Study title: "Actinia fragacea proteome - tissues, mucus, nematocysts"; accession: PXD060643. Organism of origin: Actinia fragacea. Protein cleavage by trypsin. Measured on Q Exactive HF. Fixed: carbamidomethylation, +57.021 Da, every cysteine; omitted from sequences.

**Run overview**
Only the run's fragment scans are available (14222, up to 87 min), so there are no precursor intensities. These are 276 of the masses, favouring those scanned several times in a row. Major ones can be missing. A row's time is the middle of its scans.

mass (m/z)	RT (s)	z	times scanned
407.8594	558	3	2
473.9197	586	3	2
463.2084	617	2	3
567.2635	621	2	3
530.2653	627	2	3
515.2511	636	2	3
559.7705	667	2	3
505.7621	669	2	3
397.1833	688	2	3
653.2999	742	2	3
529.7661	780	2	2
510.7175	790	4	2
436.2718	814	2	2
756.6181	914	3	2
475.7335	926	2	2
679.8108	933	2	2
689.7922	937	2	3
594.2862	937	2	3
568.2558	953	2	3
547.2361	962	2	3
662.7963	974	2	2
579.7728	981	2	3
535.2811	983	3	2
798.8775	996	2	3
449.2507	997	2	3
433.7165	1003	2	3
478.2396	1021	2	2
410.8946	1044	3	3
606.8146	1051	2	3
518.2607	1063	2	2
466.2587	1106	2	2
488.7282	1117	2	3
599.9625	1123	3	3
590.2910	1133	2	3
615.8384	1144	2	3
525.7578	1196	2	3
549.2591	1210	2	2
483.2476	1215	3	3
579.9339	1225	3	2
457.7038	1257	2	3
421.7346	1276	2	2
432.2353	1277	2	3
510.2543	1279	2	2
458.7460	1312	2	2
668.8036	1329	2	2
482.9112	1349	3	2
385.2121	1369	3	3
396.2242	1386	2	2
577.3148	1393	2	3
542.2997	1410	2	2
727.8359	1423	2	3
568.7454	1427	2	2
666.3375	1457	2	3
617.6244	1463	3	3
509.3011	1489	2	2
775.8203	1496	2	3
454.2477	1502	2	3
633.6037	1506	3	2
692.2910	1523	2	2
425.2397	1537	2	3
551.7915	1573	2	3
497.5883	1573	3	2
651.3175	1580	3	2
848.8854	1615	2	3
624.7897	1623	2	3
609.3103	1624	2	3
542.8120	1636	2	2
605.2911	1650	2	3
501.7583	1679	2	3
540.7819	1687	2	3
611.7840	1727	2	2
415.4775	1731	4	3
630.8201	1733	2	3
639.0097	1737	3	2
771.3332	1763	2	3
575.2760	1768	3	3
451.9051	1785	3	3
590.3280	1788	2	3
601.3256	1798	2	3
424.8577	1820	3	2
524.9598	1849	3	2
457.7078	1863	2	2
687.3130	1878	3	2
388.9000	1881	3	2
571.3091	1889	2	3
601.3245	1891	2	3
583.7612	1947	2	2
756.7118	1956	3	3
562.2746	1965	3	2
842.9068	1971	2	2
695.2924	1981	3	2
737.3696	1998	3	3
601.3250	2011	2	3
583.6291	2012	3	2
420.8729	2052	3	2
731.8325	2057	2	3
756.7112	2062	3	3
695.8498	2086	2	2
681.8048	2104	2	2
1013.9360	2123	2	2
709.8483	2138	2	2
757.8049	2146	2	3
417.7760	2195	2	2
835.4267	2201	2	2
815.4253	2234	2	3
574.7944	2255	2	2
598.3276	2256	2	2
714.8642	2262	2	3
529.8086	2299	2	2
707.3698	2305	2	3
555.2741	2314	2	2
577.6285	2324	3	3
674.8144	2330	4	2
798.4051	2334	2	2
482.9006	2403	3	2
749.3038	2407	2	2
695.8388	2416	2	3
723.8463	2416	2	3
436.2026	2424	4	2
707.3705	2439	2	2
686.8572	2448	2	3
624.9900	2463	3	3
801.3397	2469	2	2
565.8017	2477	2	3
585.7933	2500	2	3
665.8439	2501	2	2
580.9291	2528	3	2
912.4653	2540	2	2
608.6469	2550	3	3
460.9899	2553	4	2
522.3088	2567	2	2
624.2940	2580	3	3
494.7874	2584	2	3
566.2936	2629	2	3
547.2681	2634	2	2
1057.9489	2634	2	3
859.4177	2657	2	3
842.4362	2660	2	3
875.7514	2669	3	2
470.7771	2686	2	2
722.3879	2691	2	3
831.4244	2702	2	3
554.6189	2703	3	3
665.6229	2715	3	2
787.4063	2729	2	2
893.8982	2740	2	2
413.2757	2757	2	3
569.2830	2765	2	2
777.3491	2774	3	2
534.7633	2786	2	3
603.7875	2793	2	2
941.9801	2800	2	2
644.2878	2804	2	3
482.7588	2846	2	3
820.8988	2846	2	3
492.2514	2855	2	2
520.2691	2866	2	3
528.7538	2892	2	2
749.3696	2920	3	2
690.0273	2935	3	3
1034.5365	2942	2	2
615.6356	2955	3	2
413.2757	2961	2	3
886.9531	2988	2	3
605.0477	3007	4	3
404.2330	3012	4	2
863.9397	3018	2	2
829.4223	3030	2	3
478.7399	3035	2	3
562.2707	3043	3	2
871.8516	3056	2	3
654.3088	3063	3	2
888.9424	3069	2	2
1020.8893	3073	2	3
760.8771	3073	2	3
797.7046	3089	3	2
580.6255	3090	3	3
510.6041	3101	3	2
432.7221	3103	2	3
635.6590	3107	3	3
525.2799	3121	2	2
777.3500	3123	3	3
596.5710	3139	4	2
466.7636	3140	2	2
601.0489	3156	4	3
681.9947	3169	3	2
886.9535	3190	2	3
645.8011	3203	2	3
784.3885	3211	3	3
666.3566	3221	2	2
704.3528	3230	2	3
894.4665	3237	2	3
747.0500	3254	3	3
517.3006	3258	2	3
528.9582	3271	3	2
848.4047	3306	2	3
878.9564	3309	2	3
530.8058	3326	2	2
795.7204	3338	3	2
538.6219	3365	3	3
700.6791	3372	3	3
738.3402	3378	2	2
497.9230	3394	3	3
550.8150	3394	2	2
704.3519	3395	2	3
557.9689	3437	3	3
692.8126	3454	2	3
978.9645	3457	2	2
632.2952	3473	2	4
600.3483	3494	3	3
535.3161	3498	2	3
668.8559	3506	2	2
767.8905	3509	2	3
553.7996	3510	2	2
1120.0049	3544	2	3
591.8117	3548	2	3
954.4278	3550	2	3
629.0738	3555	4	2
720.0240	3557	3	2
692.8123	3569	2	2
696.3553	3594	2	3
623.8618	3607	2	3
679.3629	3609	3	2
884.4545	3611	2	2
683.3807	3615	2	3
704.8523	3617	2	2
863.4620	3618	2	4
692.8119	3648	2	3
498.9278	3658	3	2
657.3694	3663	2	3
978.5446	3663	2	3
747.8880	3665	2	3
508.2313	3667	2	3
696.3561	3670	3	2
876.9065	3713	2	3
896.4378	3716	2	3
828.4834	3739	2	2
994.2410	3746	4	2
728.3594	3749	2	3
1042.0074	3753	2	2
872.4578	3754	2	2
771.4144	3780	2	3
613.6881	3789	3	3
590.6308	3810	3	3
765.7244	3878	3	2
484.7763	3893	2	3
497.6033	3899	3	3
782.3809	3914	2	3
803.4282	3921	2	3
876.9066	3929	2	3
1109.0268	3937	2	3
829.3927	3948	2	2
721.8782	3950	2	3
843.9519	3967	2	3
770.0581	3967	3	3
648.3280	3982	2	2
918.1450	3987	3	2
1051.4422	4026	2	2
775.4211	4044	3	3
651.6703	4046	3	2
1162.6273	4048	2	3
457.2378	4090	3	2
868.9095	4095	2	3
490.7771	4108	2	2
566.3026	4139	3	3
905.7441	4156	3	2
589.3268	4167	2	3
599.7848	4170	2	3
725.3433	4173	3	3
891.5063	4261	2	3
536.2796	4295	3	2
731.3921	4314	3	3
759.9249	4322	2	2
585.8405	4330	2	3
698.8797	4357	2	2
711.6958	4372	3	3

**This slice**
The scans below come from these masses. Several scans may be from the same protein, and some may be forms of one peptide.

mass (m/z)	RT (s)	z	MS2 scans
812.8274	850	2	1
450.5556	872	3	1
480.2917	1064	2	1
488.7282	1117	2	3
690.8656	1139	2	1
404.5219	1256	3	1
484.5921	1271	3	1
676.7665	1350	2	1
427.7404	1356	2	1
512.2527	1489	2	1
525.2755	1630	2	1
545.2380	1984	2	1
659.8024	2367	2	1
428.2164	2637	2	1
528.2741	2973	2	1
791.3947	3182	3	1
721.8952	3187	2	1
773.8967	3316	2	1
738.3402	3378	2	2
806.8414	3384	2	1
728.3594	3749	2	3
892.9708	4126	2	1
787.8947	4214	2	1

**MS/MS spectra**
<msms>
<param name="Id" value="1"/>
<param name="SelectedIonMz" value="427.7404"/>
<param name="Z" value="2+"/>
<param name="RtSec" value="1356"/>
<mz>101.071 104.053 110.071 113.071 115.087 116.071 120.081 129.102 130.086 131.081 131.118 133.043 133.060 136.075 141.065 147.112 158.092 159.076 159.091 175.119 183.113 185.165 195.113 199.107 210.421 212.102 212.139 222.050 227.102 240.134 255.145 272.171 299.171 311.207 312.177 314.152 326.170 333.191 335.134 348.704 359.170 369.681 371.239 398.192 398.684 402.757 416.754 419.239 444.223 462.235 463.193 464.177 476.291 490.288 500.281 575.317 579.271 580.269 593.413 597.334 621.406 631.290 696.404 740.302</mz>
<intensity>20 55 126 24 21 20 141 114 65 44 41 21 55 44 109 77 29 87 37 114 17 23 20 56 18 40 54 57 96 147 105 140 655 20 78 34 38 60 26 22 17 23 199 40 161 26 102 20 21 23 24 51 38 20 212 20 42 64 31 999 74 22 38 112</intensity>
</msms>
Peptide: GTVPEVPR
Assignment confidence: firm, 99%
From: Endothelin-converting enzyme 1-like (LOC116288204, A0A6P8HDV5, Actinia tenebrosa)
Peaks accounted for: 131.081 a2, 141.065 b2-H2O, 158.092 y1-NH3, 159.076 b2, 175.119 y1, 199.107 internal PE-CO, 227.102 internal PE, 240.134 b3-H2O, 255.145 y2-NH3, 272.171 y2, 299.171 y5++, 326.170 internal VPE, 348.704 y6++, 371.239 y3, 500.281 y4, 597.334 y5, 696.404 y6

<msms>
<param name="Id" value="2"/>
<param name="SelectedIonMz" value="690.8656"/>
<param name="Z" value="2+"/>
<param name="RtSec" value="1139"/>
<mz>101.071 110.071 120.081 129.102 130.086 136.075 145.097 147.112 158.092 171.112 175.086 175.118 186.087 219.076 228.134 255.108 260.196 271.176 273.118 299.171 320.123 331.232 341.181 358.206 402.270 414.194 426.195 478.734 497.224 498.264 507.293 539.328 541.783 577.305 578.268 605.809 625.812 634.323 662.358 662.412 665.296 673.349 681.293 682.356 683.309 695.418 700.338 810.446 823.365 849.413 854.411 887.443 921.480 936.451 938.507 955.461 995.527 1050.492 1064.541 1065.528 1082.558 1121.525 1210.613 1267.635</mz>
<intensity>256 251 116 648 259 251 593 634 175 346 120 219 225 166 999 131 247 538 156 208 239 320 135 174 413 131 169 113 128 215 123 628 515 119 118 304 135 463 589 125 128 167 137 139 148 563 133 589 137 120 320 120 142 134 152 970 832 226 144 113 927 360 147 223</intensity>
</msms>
Peptide: LGGASGQDGVHAALK
Assignment confidence: firm, 99%
From: Transgelin (LOC116290234, A0A6P8HBT5, Actinia tenebrosa)
Peaks accounted for: 101.071 imm Q, 110.071 imm H, 129.102 y1-H2O, 130.086 y1-NH3, 147.112 y1, 158.092 internal GQ-CO, 171.112 b2, 186.087 internal GQ, 228.134 b3, 255.108 internal SGQ-H2O, 260.196 y2, 271.176 a4, 273.118 internal SGQ, 299.171 b4, 331.232 y3, 402.270 y4, 498.264 y10++, 539.328 y5, 541.783 y11++, 577.305 y12++, 605.809 y13++, 625.812 y14-NH3++, 634.323 y14++, 682.356 precursor-NH3++, 695.418 y7, 810.446 y8, 921.480 y9-NH3, 938.507 y9, 995.527 y10, 1050.492 b12, 1064.541 y11-H2O, 1065.528 y11-NH3, 1082.558 y11, 1121.525 b13, 1210.613 y13, 1267.635 y14

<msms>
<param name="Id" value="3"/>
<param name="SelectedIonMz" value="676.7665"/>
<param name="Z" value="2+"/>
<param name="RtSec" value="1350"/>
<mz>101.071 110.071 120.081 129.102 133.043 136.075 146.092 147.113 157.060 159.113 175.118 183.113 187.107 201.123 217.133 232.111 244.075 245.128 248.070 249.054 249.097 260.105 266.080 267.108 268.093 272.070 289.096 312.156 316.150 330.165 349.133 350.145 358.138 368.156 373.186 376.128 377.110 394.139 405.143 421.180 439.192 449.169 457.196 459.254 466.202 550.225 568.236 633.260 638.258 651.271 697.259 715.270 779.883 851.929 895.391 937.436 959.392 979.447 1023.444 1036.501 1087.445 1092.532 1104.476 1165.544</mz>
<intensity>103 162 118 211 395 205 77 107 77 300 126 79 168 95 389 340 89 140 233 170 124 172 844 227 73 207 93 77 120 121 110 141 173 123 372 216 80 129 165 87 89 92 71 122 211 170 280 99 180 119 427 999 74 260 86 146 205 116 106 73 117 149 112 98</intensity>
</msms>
Peptide: EHTAEM[+15.9949]PFQCS
Assignment confidence: firm, 99%
From: ZP domain-containing protein-like (LOC116301744, A0A6P8IIX3, Actinia tenebrosa)
Peaks accounted for: 101.071 imm Q, 110.071 imm H, 120.081 imm F, 133.043 imm C(cam), 217.133 internal PF-CO, 245.128 internal PF, 248.070 y2-H2O, 249.097 b2-H2O, 266.080 y2, 267.108 b2, 289.096 internal QC, 349.133 b6-H2O++, 350.145 b3-H2O, 358.138 b6++, 368.156 b3, 373.186 internal PFQ, 376.128 y3-H2O, 377.110 y3-NH3, 394.139 y3, 421.180 b4-H2O, 439.192 b4, 449.169 internal TAEM[+15.9949], 550.225 b5-H2O, 568.236 b5, 638.258 y5, 651.271 b6-CH4SO, 697.259 b6-H2O, 715.270 b6, 895.391 b8-CH4SO, 959.392 b8, 1023.444 b9-CH4SO, 1087.445 b9

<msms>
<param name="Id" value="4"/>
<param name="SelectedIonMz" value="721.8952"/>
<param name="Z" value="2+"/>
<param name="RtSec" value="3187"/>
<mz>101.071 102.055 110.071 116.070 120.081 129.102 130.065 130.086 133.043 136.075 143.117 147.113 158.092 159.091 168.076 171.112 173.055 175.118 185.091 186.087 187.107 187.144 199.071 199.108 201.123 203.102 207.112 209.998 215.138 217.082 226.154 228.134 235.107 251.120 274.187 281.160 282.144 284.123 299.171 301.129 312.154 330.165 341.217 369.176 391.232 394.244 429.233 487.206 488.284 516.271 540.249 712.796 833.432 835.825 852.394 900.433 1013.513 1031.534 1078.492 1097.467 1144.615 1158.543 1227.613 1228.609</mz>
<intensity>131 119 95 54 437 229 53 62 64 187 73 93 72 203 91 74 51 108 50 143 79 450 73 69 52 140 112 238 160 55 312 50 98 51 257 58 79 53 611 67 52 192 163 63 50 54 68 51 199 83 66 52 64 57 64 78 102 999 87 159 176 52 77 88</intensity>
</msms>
Peptide: QGILPTITETDVR
Assignment confidence: firm, 99%
From: Prostaglandin E2 receptor EP4 subtype-like (LOC116295872, A0A6P8HWD4, Actinia tenebrosa)
Peaks accounted for: 101.071 a1, 102.055 imm E, 158.092 a2, 168.076 b2-H2O, 175.118 y1, 186.087 b2, 274.187 y2, 281.160 b3-H2O, 282.144 b3-NH3, 299.171 b3, 394.244 b4-H2O, 516.271 y9++, 833.432 y7, 1031.534 y9, 1144.615 y10

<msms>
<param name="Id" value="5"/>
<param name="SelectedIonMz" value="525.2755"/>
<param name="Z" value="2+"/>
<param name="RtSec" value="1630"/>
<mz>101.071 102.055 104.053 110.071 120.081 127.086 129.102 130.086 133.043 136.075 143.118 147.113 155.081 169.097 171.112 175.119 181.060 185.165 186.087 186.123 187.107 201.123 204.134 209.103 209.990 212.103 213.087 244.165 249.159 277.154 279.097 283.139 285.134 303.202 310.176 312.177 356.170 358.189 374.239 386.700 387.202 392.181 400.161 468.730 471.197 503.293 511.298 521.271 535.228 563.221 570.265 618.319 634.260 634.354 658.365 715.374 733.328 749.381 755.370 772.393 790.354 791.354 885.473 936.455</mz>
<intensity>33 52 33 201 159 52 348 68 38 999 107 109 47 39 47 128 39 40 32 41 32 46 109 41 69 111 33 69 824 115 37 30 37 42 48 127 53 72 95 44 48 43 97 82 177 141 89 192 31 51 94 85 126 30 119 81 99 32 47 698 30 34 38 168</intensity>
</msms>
Peptide: IYDFHAVGK
Assignment confidence: firm, 99%
From: DBH-like monooxygenase protein 2 homolog (LOC116291339, A0A6P8HF57, Actinia tenebrosa)
Peaks accounted for: 110.071 imm H, 120.081 imm F, 129.102 y1-H2O, 130.086 y1-NH3, 136.075 imm Y, 143.118 internal AV-CO, 147.113 y1, 171.112 internal AV, 186.123 y2-H2O, 187.107 y2-NH3, 204.134 y2, 209.103 internal HA, 249.159 a2, 277.154 b2, 279.097 internal YD, 285.134 internal FH, 303.202 y3, 356.170 internal FHA, 374.239 y4, 387.202 y7++, 392.181 b3, 400.161 internal DFH, 468.730 y8++, 471.197 internal DFHA, 511.298 y5, 563.221 internal YDFH, 658.365 y6, 936.455 y8

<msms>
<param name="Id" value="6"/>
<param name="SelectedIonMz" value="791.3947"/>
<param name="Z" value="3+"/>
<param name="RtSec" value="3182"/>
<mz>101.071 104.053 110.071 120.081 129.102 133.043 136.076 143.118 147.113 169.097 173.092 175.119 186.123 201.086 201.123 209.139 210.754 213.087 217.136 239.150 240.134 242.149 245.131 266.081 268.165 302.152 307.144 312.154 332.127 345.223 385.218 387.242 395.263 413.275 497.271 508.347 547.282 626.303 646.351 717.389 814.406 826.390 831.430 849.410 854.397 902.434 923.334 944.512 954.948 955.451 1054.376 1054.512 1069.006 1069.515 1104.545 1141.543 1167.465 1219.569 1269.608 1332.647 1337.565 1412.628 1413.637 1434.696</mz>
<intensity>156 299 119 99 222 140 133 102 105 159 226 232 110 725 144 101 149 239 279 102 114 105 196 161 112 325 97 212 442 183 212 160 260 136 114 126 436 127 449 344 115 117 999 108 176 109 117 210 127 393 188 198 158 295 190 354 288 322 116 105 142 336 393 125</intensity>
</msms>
Peptide: QKQPSPCLTLDCINAVSDVAR
Assignment confidence: firm, 99%
From: Endothelin-converting enzyme 1-like (LOC116288204, A0A6P8HDV5, Actinia tenebrosa)
Peaks accounted for: 101.071 a1, 120.081 b2-H2O++, 133.043 imm C(cam), 175.119 y1, 239.150 b2-H2O, 240.134 b2-NH3, 345.223 y3, 385.218 b3, 547.282 y5, 626.303 b11-NH3++, 646.351 y6, 717.389 y7, 814.406 y8-NH3, 826.390 b7, 831.430 y8, 902.434 y16++, 944.512 y9, 1104.545 y10, 1219.569 y11, 1332.647 y12

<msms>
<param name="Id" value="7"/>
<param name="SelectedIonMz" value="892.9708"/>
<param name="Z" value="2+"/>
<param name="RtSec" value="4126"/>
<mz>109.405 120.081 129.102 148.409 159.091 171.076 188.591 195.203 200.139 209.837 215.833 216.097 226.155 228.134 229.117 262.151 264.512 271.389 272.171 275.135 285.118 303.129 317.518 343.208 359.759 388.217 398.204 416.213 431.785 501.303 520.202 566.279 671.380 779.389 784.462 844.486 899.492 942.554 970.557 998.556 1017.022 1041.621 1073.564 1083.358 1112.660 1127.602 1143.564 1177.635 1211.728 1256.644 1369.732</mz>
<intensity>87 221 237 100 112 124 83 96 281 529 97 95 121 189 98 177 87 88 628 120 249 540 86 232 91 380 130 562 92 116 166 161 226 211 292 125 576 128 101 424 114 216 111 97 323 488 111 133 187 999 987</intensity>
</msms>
Peptide: STNIIEEVDLTNLAPR
Assignment confidence: firm, 99%
From: Coiled-coil domain-containing protein 12-like (LOC116302999, A0A6P8INB1, Actinia tenebrosa)
Peaks accounted for: 171.076 b2-H2O, 200.139 internal NI-CO, 216.097 internal TN, 228.134 internal NI, 229.117 internal EV, 272.171 y2, 275.135 a3, 285.118 b3-H2O, 303.129 b3, 343.208 y3, 388.217 a4, 398.204 b4-H2O, 416.213 b4, 671.380 y6, 784.462 y7, 899.492 y8, 998.556 y9, 1127.602 y10, 1256.644 y11, 1369.732 y12

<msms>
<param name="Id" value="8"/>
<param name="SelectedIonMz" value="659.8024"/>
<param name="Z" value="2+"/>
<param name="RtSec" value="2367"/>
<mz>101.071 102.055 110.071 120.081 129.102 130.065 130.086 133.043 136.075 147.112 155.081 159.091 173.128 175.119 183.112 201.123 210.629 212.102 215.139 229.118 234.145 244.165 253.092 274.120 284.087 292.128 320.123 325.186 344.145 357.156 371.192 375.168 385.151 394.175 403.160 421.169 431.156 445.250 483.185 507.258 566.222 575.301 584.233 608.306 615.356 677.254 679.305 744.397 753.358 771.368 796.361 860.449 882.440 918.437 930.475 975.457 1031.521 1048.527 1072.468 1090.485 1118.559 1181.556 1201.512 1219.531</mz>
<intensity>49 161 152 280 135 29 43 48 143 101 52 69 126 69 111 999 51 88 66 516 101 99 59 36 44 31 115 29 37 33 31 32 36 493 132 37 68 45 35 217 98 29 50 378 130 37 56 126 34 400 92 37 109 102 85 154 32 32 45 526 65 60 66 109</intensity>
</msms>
Peptide: unknown

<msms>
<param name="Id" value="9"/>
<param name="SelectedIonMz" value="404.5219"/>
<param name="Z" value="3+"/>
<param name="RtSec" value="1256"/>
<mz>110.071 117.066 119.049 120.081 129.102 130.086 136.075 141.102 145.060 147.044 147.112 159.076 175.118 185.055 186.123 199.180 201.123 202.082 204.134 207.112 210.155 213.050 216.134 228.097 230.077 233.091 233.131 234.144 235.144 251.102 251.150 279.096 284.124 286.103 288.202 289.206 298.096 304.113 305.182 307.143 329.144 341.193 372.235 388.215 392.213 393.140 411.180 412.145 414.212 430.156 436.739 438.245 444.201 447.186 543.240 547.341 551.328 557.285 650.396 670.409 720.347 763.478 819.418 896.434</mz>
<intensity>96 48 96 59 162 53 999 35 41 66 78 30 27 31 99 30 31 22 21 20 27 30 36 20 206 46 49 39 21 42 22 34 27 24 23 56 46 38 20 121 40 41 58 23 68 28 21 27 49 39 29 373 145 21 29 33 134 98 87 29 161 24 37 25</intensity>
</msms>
Peptide: YDNVYLHCK
Assignment confidence: firm, 99%
From: ZP domain-containing protein-like (LOC116301744, A0A6P8IIX3, Actinia tenebrosa)
Peaks accounted for: 110.071 imm H, 129.102 y1-H2O, 130.086 y1-NH3, 136.075 imm Y, 147.112 y1, 202.082 internal DN-CO, 230.077 internal DN, 251.102 a2, 251.150 internal LH, 279.096 b2, 298.096 internal HC, 307.143 y2, 329.144 internal DNV, 393.140 b3, 411.180 internal LHC, 414.212 internal YLH, 444.201 y3, 557.285 y4, 720.347 y5, 819.418 y6

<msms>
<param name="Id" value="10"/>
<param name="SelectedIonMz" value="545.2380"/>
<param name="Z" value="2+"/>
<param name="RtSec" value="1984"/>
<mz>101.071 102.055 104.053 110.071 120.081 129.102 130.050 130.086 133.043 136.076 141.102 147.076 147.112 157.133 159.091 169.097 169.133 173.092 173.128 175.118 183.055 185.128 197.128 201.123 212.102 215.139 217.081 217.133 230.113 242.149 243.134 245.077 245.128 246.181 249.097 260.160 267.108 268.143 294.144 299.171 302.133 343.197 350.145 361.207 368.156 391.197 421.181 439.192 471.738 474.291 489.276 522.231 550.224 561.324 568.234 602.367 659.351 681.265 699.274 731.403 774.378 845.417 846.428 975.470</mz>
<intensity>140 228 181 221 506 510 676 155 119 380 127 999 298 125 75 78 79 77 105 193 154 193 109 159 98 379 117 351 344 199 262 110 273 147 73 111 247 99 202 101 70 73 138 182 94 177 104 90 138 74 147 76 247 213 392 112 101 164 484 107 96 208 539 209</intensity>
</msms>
Relative to scan 3, the neutral mass is about 263.06 Da lighter. Recurring here: that scan's b2, b3, b4 and b5.
Peptide: EHTAEMPFQ
Assignment confidence: firm, 98%
From: ZP domain-containing protein-like (LOC116301744, A0A6P8IIX3, Actinia tenebrosa)
Peaks accounted for: 101.071 imm Q, 102.055 a1, 104.053 imm M, 110.071 imm H, 120.081 imm F, 130.050 y1-NH3, 147.076 y1, 173.092 internal TA, 217.133 internal PF-CO, 245.128 internal PF, 249.097 b2-H2O, 267.108 b2, 294.144 y2, 302.133 internal TAE, 350.145 b6++, 368.156 b3, 391.197 y3, 421.181 b4-H2O, 439.192 b4, 522.231 y4, 550.224 b5-H2O, 568.234 b5, 681.265 b6-H2O, 699.274 b6

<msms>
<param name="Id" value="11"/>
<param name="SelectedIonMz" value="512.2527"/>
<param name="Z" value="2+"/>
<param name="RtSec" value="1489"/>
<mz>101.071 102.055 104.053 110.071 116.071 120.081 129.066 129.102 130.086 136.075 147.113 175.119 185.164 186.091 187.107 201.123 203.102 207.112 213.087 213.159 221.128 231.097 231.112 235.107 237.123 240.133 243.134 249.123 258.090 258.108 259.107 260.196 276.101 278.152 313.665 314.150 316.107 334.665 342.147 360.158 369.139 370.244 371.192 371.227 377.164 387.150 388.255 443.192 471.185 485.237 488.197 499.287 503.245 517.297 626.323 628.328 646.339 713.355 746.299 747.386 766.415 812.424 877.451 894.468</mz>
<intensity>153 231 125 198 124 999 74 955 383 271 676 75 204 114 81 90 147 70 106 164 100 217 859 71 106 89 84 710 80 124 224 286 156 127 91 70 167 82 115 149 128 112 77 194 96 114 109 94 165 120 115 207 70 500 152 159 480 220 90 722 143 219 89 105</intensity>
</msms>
Peptide: EFTEEQLK
Assignment confidence: firm, 99%
From: Transgelin (LOC116290234, A0A6P8HBT5, Actinia tenebrosa)
Peaks accounted for: 101.071 imm Q, 102.055 a1, 120.081 imm F, 129.102 y1-H2O, 130.086 y1-NH3, 147.113 y1, 203.102 internal TE-CO, 213.087 internal TE-H2O, 231.097 internal TE, 249.123 a2, 258.108 internal EQ, 259.107 b2-H2O, 260.196 y2, 360.158 b3-H2O, 369.139 internal EEQ-H2O, 370.244 y3-H2O, 371.192 internal EQL, 371.227 y3-NH3, 387.150 internal EEQ, 388.255 y3, 488.197 internal TEEQ, 499.287 y4-H2O, 503.245 precursor-H2O++, 517.297 y4, 628.328 y5-H2O, 646.339 y5, 746.299 b6-H2O, 747.386 y6

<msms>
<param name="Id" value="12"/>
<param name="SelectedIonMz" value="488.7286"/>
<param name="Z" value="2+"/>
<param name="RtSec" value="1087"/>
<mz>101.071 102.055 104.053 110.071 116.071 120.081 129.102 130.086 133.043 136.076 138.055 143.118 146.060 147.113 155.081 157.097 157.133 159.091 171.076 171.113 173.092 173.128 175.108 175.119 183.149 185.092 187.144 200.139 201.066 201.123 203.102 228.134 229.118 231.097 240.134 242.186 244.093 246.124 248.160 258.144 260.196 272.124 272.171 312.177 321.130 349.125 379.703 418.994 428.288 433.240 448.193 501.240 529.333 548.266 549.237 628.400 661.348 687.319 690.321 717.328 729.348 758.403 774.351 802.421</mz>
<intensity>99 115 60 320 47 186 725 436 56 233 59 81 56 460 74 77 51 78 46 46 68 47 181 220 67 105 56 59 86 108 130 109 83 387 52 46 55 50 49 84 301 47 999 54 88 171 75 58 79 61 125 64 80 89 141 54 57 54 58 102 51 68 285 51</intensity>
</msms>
Peptide: TTSWNDPR
Assignment confidence: firm, 99%
From: Trithorax group protein osa-like isoform X1 (LOC116293179, A0A6P8HV11, Actinia tenebrosa)
Peaks accounted for: 159.091 imm W, 175.108 a2, 175.119 y1, 185.092 b2-H2O, 203.102 b2, 272.124 b3-H2O, 272.171 y2, 501.240 y4, 687.319 y5, 774.351 y6

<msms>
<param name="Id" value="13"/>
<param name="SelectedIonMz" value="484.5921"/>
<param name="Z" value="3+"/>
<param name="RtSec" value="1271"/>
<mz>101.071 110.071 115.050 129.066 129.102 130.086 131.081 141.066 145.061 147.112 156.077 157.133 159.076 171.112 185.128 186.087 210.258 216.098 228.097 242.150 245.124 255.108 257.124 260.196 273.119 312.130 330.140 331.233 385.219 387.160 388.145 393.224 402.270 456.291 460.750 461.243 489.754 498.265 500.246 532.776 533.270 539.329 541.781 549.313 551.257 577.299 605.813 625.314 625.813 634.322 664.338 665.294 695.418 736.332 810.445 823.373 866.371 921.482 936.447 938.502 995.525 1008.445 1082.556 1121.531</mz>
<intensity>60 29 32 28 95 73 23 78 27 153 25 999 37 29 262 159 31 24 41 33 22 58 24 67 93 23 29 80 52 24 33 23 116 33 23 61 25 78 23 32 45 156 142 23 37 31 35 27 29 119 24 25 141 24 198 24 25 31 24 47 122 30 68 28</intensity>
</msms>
Compared with scan 2, this peptide measures about 71.04 Da heavier. Recurring here: scan 2's y9, y10, y10++, y11, y11++, y12++, y13++ and y14++. Moved by the same mass: scan 2's b2 to 242.150 (b3 here), b12 to 1121.531 (b13 here).
Peptide: ALGGASGQDGVHAALK
Assignment confidence: firm, 99%
From: Transgelin (LOC116290234, A0A6P8HBT5, Actinia tenebrosa)
Peaks accounted for: 101.071 imm Q, 110.071 imm H, 115.050 internal GG, 129.066 internal GA, 129.102 y1-H2O, 130.086 y1-NH3, 131.081 internal AS-CO, 141.066 internal AS-H2O, 145.061 internal SG, 147.112 y1, 157.133 a2, 159.076 internal AS, 171.112 internal LG, 185.128 b2, 186.087 internal GQ, 216.098 internal GAS, 242.150 b3, 255.108 internal SGQ-H2O, 260.196 y2, 273.119 internal SGQ, 331.233 y3, 388.145 internal SGQD, 393.224 internal HAAL, 402.270 y4, 460.750 y9-H2O++, 461.243 y9-NH3++, 489.754 y10-NH3++, 498.265 y10++, 532.776 y11-H2O++, 533.270 y11-NH3++, 539.329 y5, 541.781 y11++, 577.299 y12++, 605.813 y13++, 625.314 y14-H2O++, 625.813 y14-NH3++, 634.322 y14++, 695.418 y7, 810.445 y8, 921.482 y9-NH3, 938.502 y9, 995.525 y10, 1082.556 y11, 1121.531 b13

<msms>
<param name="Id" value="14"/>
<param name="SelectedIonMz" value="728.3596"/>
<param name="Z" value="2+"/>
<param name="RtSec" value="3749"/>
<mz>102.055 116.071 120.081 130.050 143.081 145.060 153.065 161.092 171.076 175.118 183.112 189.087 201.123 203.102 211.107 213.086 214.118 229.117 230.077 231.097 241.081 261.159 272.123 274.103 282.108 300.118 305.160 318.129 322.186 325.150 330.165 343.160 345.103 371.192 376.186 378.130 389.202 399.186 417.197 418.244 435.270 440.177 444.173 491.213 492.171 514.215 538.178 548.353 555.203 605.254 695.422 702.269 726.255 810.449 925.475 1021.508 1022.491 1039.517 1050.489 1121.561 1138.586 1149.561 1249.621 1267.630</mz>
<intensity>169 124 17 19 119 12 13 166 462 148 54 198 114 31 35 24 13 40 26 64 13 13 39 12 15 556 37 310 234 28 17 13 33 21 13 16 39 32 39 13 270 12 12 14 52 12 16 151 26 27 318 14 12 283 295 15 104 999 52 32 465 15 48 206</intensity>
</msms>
Peptide: STEVNDDFIIFR
Assignment confidence: firm, 99%
From: ZP domain-containing protein-like (LOC116301744, A0A6P8IIX3, Actinia tenebrosa)
Peaks accounted for: 102.055 imm E, 120.081 imm F, 161.092 a2, 171.076 b2-H2O, 175.118 y1, 189.087 b2, 201.123 internal EV-CO, 203.102 internal TE-CO, 211.107 internal EV-H2O, 213.086 internal TE-H2O, 214.118 internal VN, 229.117 internal EV, 230.077 internal ND, 231.097 internal TE, 261.159 internal FI, 300.118 b3-H2O, 305.160 y2-NH3, 318.129 b3, 322.186 y2, 325.150 internal EVN-H2O, 330.165 internal TEV, 343.160 internal EVN, 345.103 internal NDD, 376.186 internal DFI, 378.130 internal DDF, 389.202 a4, 399.186 b4-H2O, 417.197 b4, 418.244 y3-NH3, 435.270 y3, 444.173 internal VNDD, 491.213 internal DDFI, 492.171 internal NDDF, 514.215 b5-NH3, 548.353 y4, 695.422 y5, 810.449 y6, 925.475 y7, 1021.508 y8-H2O, 1022.491 y8-NH3, 1039.517 y8, 1121.561 y9-NH3, 1138.586 y9, 1249.621 y10-H2O, 1267.630 y10

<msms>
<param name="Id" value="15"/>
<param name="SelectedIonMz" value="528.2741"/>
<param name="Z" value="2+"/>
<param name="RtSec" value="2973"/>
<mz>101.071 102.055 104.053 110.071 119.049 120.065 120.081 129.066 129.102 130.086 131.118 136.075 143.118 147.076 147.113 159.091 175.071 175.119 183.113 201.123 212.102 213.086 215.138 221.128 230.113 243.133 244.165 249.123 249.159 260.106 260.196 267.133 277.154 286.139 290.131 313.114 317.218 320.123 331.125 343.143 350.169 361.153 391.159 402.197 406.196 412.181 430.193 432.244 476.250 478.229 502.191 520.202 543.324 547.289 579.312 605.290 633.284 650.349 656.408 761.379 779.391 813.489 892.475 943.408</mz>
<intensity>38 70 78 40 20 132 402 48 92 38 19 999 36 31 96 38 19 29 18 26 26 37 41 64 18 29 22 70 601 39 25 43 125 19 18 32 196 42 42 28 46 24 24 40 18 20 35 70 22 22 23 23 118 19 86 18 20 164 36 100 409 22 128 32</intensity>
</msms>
Peptide: YLEAFDGLK
Assignment confidence: firm, 99%
From: Uncharacterized protein LOC116291996 (LOC116291996, A0A6P8HGW9, Actinia tenebrosa)
Peaks accounted for: 102.055 imm E, 120.081 imm F, 129.102 y1-H2O, 130.086 y1-NH3, 136.075 imm Y, 147.113 y1, 215.138 internal LE-CO, 243.133 internal LE, 249.159 a2, 260.196 y2, 277.154 b2, 286.139 internal DGL, 317.218 y3, 320.123 internal FDG, 391.159 internal AFDG, 406.196 b3, 432.244 y4, 579.312 y5, 650.349 y6, 761.379 y7-H2O, 779.391 y7, 892.475 y8

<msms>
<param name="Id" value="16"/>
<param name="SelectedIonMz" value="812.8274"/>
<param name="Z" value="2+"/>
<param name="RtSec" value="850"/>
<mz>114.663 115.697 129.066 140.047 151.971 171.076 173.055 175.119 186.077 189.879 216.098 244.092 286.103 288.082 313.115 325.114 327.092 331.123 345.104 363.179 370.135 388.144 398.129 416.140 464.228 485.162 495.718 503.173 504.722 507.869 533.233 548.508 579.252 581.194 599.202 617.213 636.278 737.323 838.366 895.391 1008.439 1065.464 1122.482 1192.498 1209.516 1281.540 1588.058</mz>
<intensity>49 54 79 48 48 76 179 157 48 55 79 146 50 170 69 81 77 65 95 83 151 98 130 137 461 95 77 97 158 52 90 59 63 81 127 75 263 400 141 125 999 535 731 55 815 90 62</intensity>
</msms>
Peptide: unidentified

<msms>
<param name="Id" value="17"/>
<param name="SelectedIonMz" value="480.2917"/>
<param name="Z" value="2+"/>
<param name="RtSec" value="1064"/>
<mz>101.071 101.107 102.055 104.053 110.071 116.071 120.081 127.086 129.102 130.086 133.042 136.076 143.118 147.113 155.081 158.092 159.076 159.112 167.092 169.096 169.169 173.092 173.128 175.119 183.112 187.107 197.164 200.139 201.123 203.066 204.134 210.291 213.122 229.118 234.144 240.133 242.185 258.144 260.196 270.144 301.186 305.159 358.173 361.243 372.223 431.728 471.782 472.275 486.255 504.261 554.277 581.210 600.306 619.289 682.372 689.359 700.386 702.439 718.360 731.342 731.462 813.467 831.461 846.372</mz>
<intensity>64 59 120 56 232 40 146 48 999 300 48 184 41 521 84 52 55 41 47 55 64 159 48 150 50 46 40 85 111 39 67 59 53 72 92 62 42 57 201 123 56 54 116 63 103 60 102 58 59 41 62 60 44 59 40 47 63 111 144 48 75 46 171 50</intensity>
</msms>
Peptide: KEEVLTIK
Assignment confidence: firm, 98%
From: Endothelin-converting enzyme 1-like (LOC116288204, A0A6P8HDV5, Actinia tenebrosa)
Peaks accounted for: 101.107 a1, 102.055 imm E, 129.102 y1-H2O, 130.086 y1-NH3, 147.113 y1, 240.133 b2-H2O, 242.185 y2-H2O, 258.144 b2, 260.196 y2, 361.243 y3, 471.782 precursor-NH3++, 486.255 b4, 682.372 b6-H2O, 700.386 b6, 702.439 y6, 813.467 b7

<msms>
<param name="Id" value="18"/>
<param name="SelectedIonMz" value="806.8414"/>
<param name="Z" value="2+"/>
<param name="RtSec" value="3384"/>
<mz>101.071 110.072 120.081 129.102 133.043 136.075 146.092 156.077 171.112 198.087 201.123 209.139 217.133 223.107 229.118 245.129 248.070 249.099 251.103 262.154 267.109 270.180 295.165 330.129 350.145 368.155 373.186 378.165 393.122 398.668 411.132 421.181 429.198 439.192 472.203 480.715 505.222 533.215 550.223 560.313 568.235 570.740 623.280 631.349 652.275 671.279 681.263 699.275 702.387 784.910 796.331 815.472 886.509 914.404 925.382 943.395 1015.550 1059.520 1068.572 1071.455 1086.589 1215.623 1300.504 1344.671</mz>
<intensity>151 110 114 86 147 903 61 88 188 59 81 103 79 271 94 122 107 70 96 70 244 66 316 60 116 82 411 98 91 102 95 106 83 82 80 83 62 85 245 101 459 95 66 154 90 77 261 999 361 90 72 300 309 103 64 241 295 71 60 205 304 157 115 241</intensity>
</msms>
Compared with scan 10, this peptide measures about 523.21 Da heavier. Shared peaks include that scan's b2, b3, b4, b5, b6 and b6++. Shifted by that mass: that scan's y3 to 914.404 (y7 here).
Peptide: EHTAEMPFQCSYL
Assignment confidence: firm, 99%
From: ZP domain-containing protein-like (LOC116301744, A0A6P8IIX3, Actinia tenebrosa)
Peaks accounted for: 101.071 imm Q, 110.072 imm H, 120.081 imm F, 133.043 imm C(cam), 136.075 imm Y, 217.133 internal PF-CO, 223.107 internal SY-CO, 245.129 internal PF, 248.070 internal CS, 249.099 b2-H2O, 251.103 internal SY, 267.109 b2, 295.165 y2, 350.145 b6++, 368.155 b3, 373.186 internal PFQ, 393.122 internal CSY-H2O, 398.668 b7++, 411.132 internal CSY, 421.181 b4-H2O, 439.192 b4, 472.203 b8++, 533.215 internal PFQC, 550.223 b5-H2O, 568.235 b5, 652.275 y5-H2O, 671.279 a6, 681.263 b6-H2O, 699.275 b6, 796.331 b7, 914.404 y7, 925.382 b8-H2O, 943.395 b8, 1071.455 b9, 1300.504 b11-H2O

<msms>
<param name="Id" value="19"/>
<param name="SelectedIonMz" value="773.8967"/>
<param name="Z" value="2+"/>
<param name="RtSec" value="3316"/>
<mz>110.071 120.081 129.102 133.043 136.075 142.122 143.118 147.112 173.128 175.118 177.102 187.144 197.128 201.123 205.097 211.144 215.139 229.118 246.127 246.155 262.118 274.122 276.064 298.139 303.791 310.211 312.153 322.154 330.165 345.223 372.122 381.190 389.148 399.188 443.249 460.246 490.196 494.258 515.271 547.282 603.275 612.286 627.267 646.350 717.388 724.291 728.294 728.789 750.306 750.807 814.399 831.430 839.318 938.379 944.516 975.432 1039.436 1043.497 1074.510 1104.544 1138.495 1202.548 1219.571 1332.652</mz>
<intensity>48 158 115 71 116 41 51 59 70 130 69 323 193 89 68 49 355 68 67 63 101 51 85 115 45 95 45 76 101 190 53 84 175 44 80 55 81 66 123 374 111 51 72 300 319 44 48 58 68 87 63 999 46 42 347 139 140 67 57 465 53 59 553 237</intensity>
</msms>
Against scan 6, the neutral mass is about 825.38 Da lighter. Recurring here: that scan's y5, y6, y7, y8, y9, y10, y11 and y12.
Peptide: LTLDCINAVSDVAR
Assignment confidence: firm, 99%
From: Endothelin-converting enzyme 1-like (LOC116288204, A0A6P8HDV5, Actinia tenebrosa)
Peaks accounted for: 133.043 imm C(cam), 175.118 y1, 187.144 a2, 197.128 b2-H2O, 201.123 internal LD-CO, 215.139 b2, 229.118 internal LD, 246.127 internal CI-CO, 246.155 y2, 274.122 internal CI, 276.064 internal DC, 310.211 b3-H2O, 312.153 internal TLD-H2O, 330.165 internal TLD, 345.223 y3, 389.148 internal LDC, 443.249 b4, 460.246 y4, 490.196 internal TLDC, 547.282 y5, 603.275 b5, 646.350 y6, 717.388 y7, 814.399 y8-NH3, 831.430 y8, 944.516 y9, 1104.544 y10, 1202.548 y11-NH3, 1219.571 y11, 1332.652 y12

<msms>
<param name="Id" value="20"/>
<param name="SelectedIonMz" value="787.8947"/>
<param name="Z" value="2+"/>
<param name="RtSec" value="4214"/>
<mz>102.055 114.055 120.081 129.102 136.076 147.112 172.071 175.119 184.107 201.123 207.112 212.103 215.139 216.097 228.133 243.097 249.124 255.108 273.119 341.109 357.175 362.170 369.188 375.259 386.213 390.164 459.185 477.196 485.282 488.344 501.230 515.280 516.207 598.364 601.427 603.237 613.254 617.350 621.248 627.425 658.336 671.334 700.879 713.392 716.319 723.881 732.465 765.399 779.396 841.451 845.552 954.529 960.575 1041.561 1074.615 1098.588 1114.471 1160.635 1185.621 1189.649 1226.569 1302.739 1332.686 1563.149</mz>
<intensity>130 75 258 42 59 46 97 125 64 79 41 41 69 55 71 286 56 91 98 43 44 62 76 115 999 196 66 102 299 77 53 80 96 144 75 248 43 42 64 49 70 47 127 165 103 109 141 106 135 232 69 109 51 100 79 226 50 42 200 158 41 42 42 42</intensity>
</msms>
Peptide: [+42.0106]-AEFSGSIQDIVPNR
Assignment confidence: firm, 99%
From: Golgin subfamily A member 6-like protein 22 (LOC116295771, A0A6P8HW00, Actinia tenebrosa)
Peaks accounted for: 102.055 imm E, 114.055 b1, 120.081 imm F, 175.119 y1, 184.107 internal PN-CO, 201.123 internal SI, 212.103 internal PN, 243.097 b2, 357.175 internal IQD, 362.170 a3, 369.188 y3-NH3, 386.213 y3, 390.164 b3, 459.185 b4-H2O, 477.196 b4, 485.282 y4, 516.207 b5-H2O, 598.364 y5, 603.237 b6-H2O, 621.248 b6, 658.336 y12-NH3++, 713.392 y6, 716.319 b7-H2O, 841.451 y7, 954.529 y8, 1041.561 y9, 1098.588 y10, 1185.621 y11, 1332.686 y12

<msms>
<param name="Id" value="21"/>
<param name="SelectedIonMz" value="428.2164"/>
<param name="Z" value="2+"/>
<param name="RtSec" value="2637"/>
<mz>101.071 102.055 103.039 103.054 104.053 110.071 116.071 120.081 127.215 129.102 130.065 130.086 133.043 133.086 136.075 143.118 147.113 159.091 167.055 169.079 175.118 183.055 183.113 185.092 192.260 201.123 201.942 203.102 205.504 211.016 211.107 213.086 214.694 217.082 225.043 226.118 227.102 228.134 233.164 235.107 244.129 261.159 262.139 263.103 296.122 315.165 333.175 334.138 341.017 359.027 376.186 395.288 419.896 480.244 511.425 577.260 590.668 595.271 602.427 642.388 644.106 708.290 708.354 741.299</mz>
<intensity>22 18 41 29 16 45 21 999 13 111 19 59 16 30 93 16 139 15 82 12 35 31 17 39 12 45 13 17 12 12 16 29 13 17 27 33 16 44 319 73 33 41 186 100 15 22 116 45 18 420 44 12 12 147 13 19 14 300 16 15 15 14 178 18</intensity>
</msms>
Peptide: FLDFADK
Assignment confidence: firm, 99%
From: Transgelin (LOC116290234, A0A6P8HBT5, Actinia tenebrosa)
Peaks accounted for: 120.081 imm F, 129.102 y1-H2O, 130.086 y1-NH3, 147.113 y1, 233.164 a2, 235.107 internal DF-CO, 244.129 y2-H2O, 261.159 b2, 262.139 y2, 263.103 internal DF, 315.165 y3-H2O, 333.175 y3, 334.138 internal DFA, 376.186 b3, 480.244 y4, 577.260 y5-H2O, 595.271 y5, 708.354 y6

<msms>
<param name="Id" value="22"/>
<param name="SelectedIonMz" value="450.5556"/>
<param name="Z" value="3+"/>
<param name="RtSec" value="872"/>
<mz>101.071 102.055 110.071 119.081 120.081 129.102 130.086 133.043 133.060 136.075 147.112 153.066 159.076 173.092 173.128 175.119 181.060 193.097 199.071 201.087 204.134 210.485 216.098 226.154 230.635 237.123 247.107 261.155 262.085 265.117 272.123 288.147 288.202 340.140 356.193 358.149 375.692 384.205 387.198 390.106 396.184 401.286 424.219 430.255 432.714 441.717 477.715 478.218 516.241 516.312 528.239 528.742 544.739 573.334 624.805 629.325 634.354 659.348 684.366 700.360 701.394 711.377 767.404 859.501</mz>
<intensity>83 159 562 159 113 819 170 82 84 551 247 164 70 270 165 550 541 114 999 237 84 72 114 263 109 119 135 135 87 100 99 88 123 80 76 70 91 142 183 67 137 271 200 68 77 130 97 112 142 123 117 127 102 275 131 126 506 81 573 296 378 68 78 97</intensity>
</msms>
Peptide: TCDNPKPLYGGK
Assignment confidence: firm, 99%
From: Uncharacterized protein LOC116292757 (LOC116292757, A0A6P8HHW8, Actinia tenebrosa)
Peaks accounted for: 129.102 y1-H2O, 130.086 y1-NH3, 133.043 imm C(cam), 136.075 imm Y, 147.112 y1, 204.134 y2, 261.155 y3, 262.085 b2, 424.219 y4, 430.255 y8++, 624.805 y11++, 634.354 y6, 859.501 y8

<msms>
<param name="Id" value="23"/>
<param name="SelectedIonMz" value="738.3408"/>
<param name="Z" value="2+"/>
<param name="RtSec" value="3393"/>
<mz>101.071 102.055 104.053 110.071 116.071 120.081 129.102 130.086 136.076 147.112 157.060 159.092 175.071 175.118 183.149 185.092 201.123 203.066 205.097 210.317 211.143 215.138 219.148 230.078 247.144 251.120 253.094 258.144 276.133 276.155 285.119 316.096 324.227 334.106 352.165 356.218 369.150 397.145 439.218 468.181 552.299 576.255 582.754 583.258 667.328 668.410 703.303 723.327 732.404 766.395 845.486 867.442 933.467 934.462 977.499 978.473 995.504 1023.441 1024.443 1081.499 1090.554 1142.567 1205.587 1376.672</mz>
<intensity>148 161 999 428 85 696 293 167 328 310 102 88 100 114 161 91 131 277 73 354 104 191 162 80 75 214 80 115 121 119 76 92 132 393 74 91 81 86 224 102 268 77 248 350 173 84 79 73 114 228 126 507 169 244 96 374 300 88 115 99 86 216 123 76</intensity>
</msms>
Peptide: SDMFQTVDLYEK
Assignment confidence: firm, 99%
From: Transgelin (LOC116290234, A0A6P8HBT5, Actinia tenebrosa)
Peaks accounted for: 101.071 imm Q, 102.055 imm E, 104.053 imm M, 120.081 imm F, 129.102 y1-H2O, 130.086 y1-NH3, 136.076 imm Y, 147.112 y1, 175.071 a2, 201.123 internal TV, 203.066 b2, 258.144 y2-H2O, 276.133 internal FQ, 276.155 y2, 316.096 b3-H2O, 334.106 b3, 439.218 y3, 552.299 y4, 667.328 y5, 766.395 y6, 867.442 y7, 977.499 y8-H2O, 978.473 y8-NH3, 995.504 y8, 1142.567 y9

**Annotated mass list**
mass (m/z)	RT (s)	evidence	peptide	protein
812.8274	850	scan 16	unlabelled	-
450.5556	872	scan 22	TCDNPKPLYGGK	Uncharacterized protein LOC116292757 (A0A6P8HHW8)
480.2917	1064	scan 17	KEEVLTIK	Endothelin-converting enzyme 1-like (A0A6P8HDV5)
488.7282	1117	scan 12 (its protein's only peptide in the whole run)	TTSWNDPR	Trithorax group protein osa-like isoform X1 (A0A6P8HV11) (rests on one peptide)
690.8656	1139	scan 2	LGGASGQDGVHAALK	Transgelin (A0A6P8HBT5)
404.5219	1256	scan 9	YDNVYLHCK	ZP domain-containing protein-like (A0A6P8IIX3)
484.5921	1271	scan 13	ALGGASGQDGVHAALK	Transgelin (A0A6P8HBT5)
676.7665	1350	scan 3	EHTAEM[+15.9949]PFQCS	ZP domain-containing protein-like (A0A6P8IIX3)
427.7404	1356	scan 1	GTVPEVPR	Endothelin-converting enzyme 1-like (A0A6P8HDV5)
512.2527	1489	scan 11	EFTEEQLK	Transgelin (A0A6P8HBT5)
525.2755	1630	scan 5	IYDFHAVGK	DBH-like monooxygenase protein 2 homolog (A0A6P8HF57)
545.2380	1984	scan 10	EHTAEMPFQ	ZP domain-containing protein-like (A0A6P8IIX3)
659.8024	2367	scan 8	unlabelled	-
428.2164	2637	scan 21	FLDFADK	Transgelin (A0A6P8HBT5)
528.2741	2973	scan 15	YLEAFDGLK	Uncharacterized protein LOC116291996 (A0A6P8HGW9)
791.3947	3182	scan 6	QKQPSPCLTLDCINAVSDVAR	Endothelin-converting enzyme 1-like (A0A6P8HDV5)
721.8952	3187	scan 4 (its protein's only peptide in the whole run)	QGILPTITETDVR	Prostaglandin E2 receptor EP4 subtype-like (A0A6P8HWD4) (rests on one peptide)
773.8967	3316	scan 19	LTLDCINAVSDVAR	Endothelin-converting enzyme 1-like (A0A6P8HDV5)
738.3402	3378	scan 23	SDMFQTVDLYEK	Transgelin (A0A6P8HBT5)
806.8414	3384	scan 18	EHTAEMPFQCSYL	ZP domain-containing protein-like (A0A6P8IIX3)
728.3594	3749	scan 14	STEVNDDFIIFR	ZP domain-containing protein-like (A0A6P8IIX3)
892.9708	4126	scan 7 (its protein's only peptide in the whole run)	STNIIEEVDLTNLAPR	Coiled-coil domain-containing protein 12-like (A0A6P8INB1) (rests on one peptide)
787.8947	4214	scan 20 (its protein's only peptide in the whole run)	[+42.0106]-AEFSGSIQDIVPNR	Golgin subfamily A member 6-like protein 22 (A0A6P8HW00) (rests on one peptide)

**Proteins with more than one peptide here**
- Scans 1, 6, 17 and 19: 4 peptides of Endothelin-converting enzyme 1-like (LOC116288204, A0A6P8HDV5, Actinia tenebrosa). These scans cover residues 68-88, 307-314 and 404-411 of its 750 residues.
- Scans 2, 11, 13, 21 and 23: 5 peptides of Transgelin (LOC116290234, A0A6P8HBT5, Actinia tenebrosa). These scans cover residues 42-57, 91-97, 103-114 and 152-159 of its 195 residues.
- Scans 3, 9, 10, 14 and 18: 5 peptides of ZP domain-containing protein-like (LOC116301744, A0A6P8IIX3, Actinia tenebrosa). These scans cover residues 76-87, 128-140 and 263-271 of its 379 residues.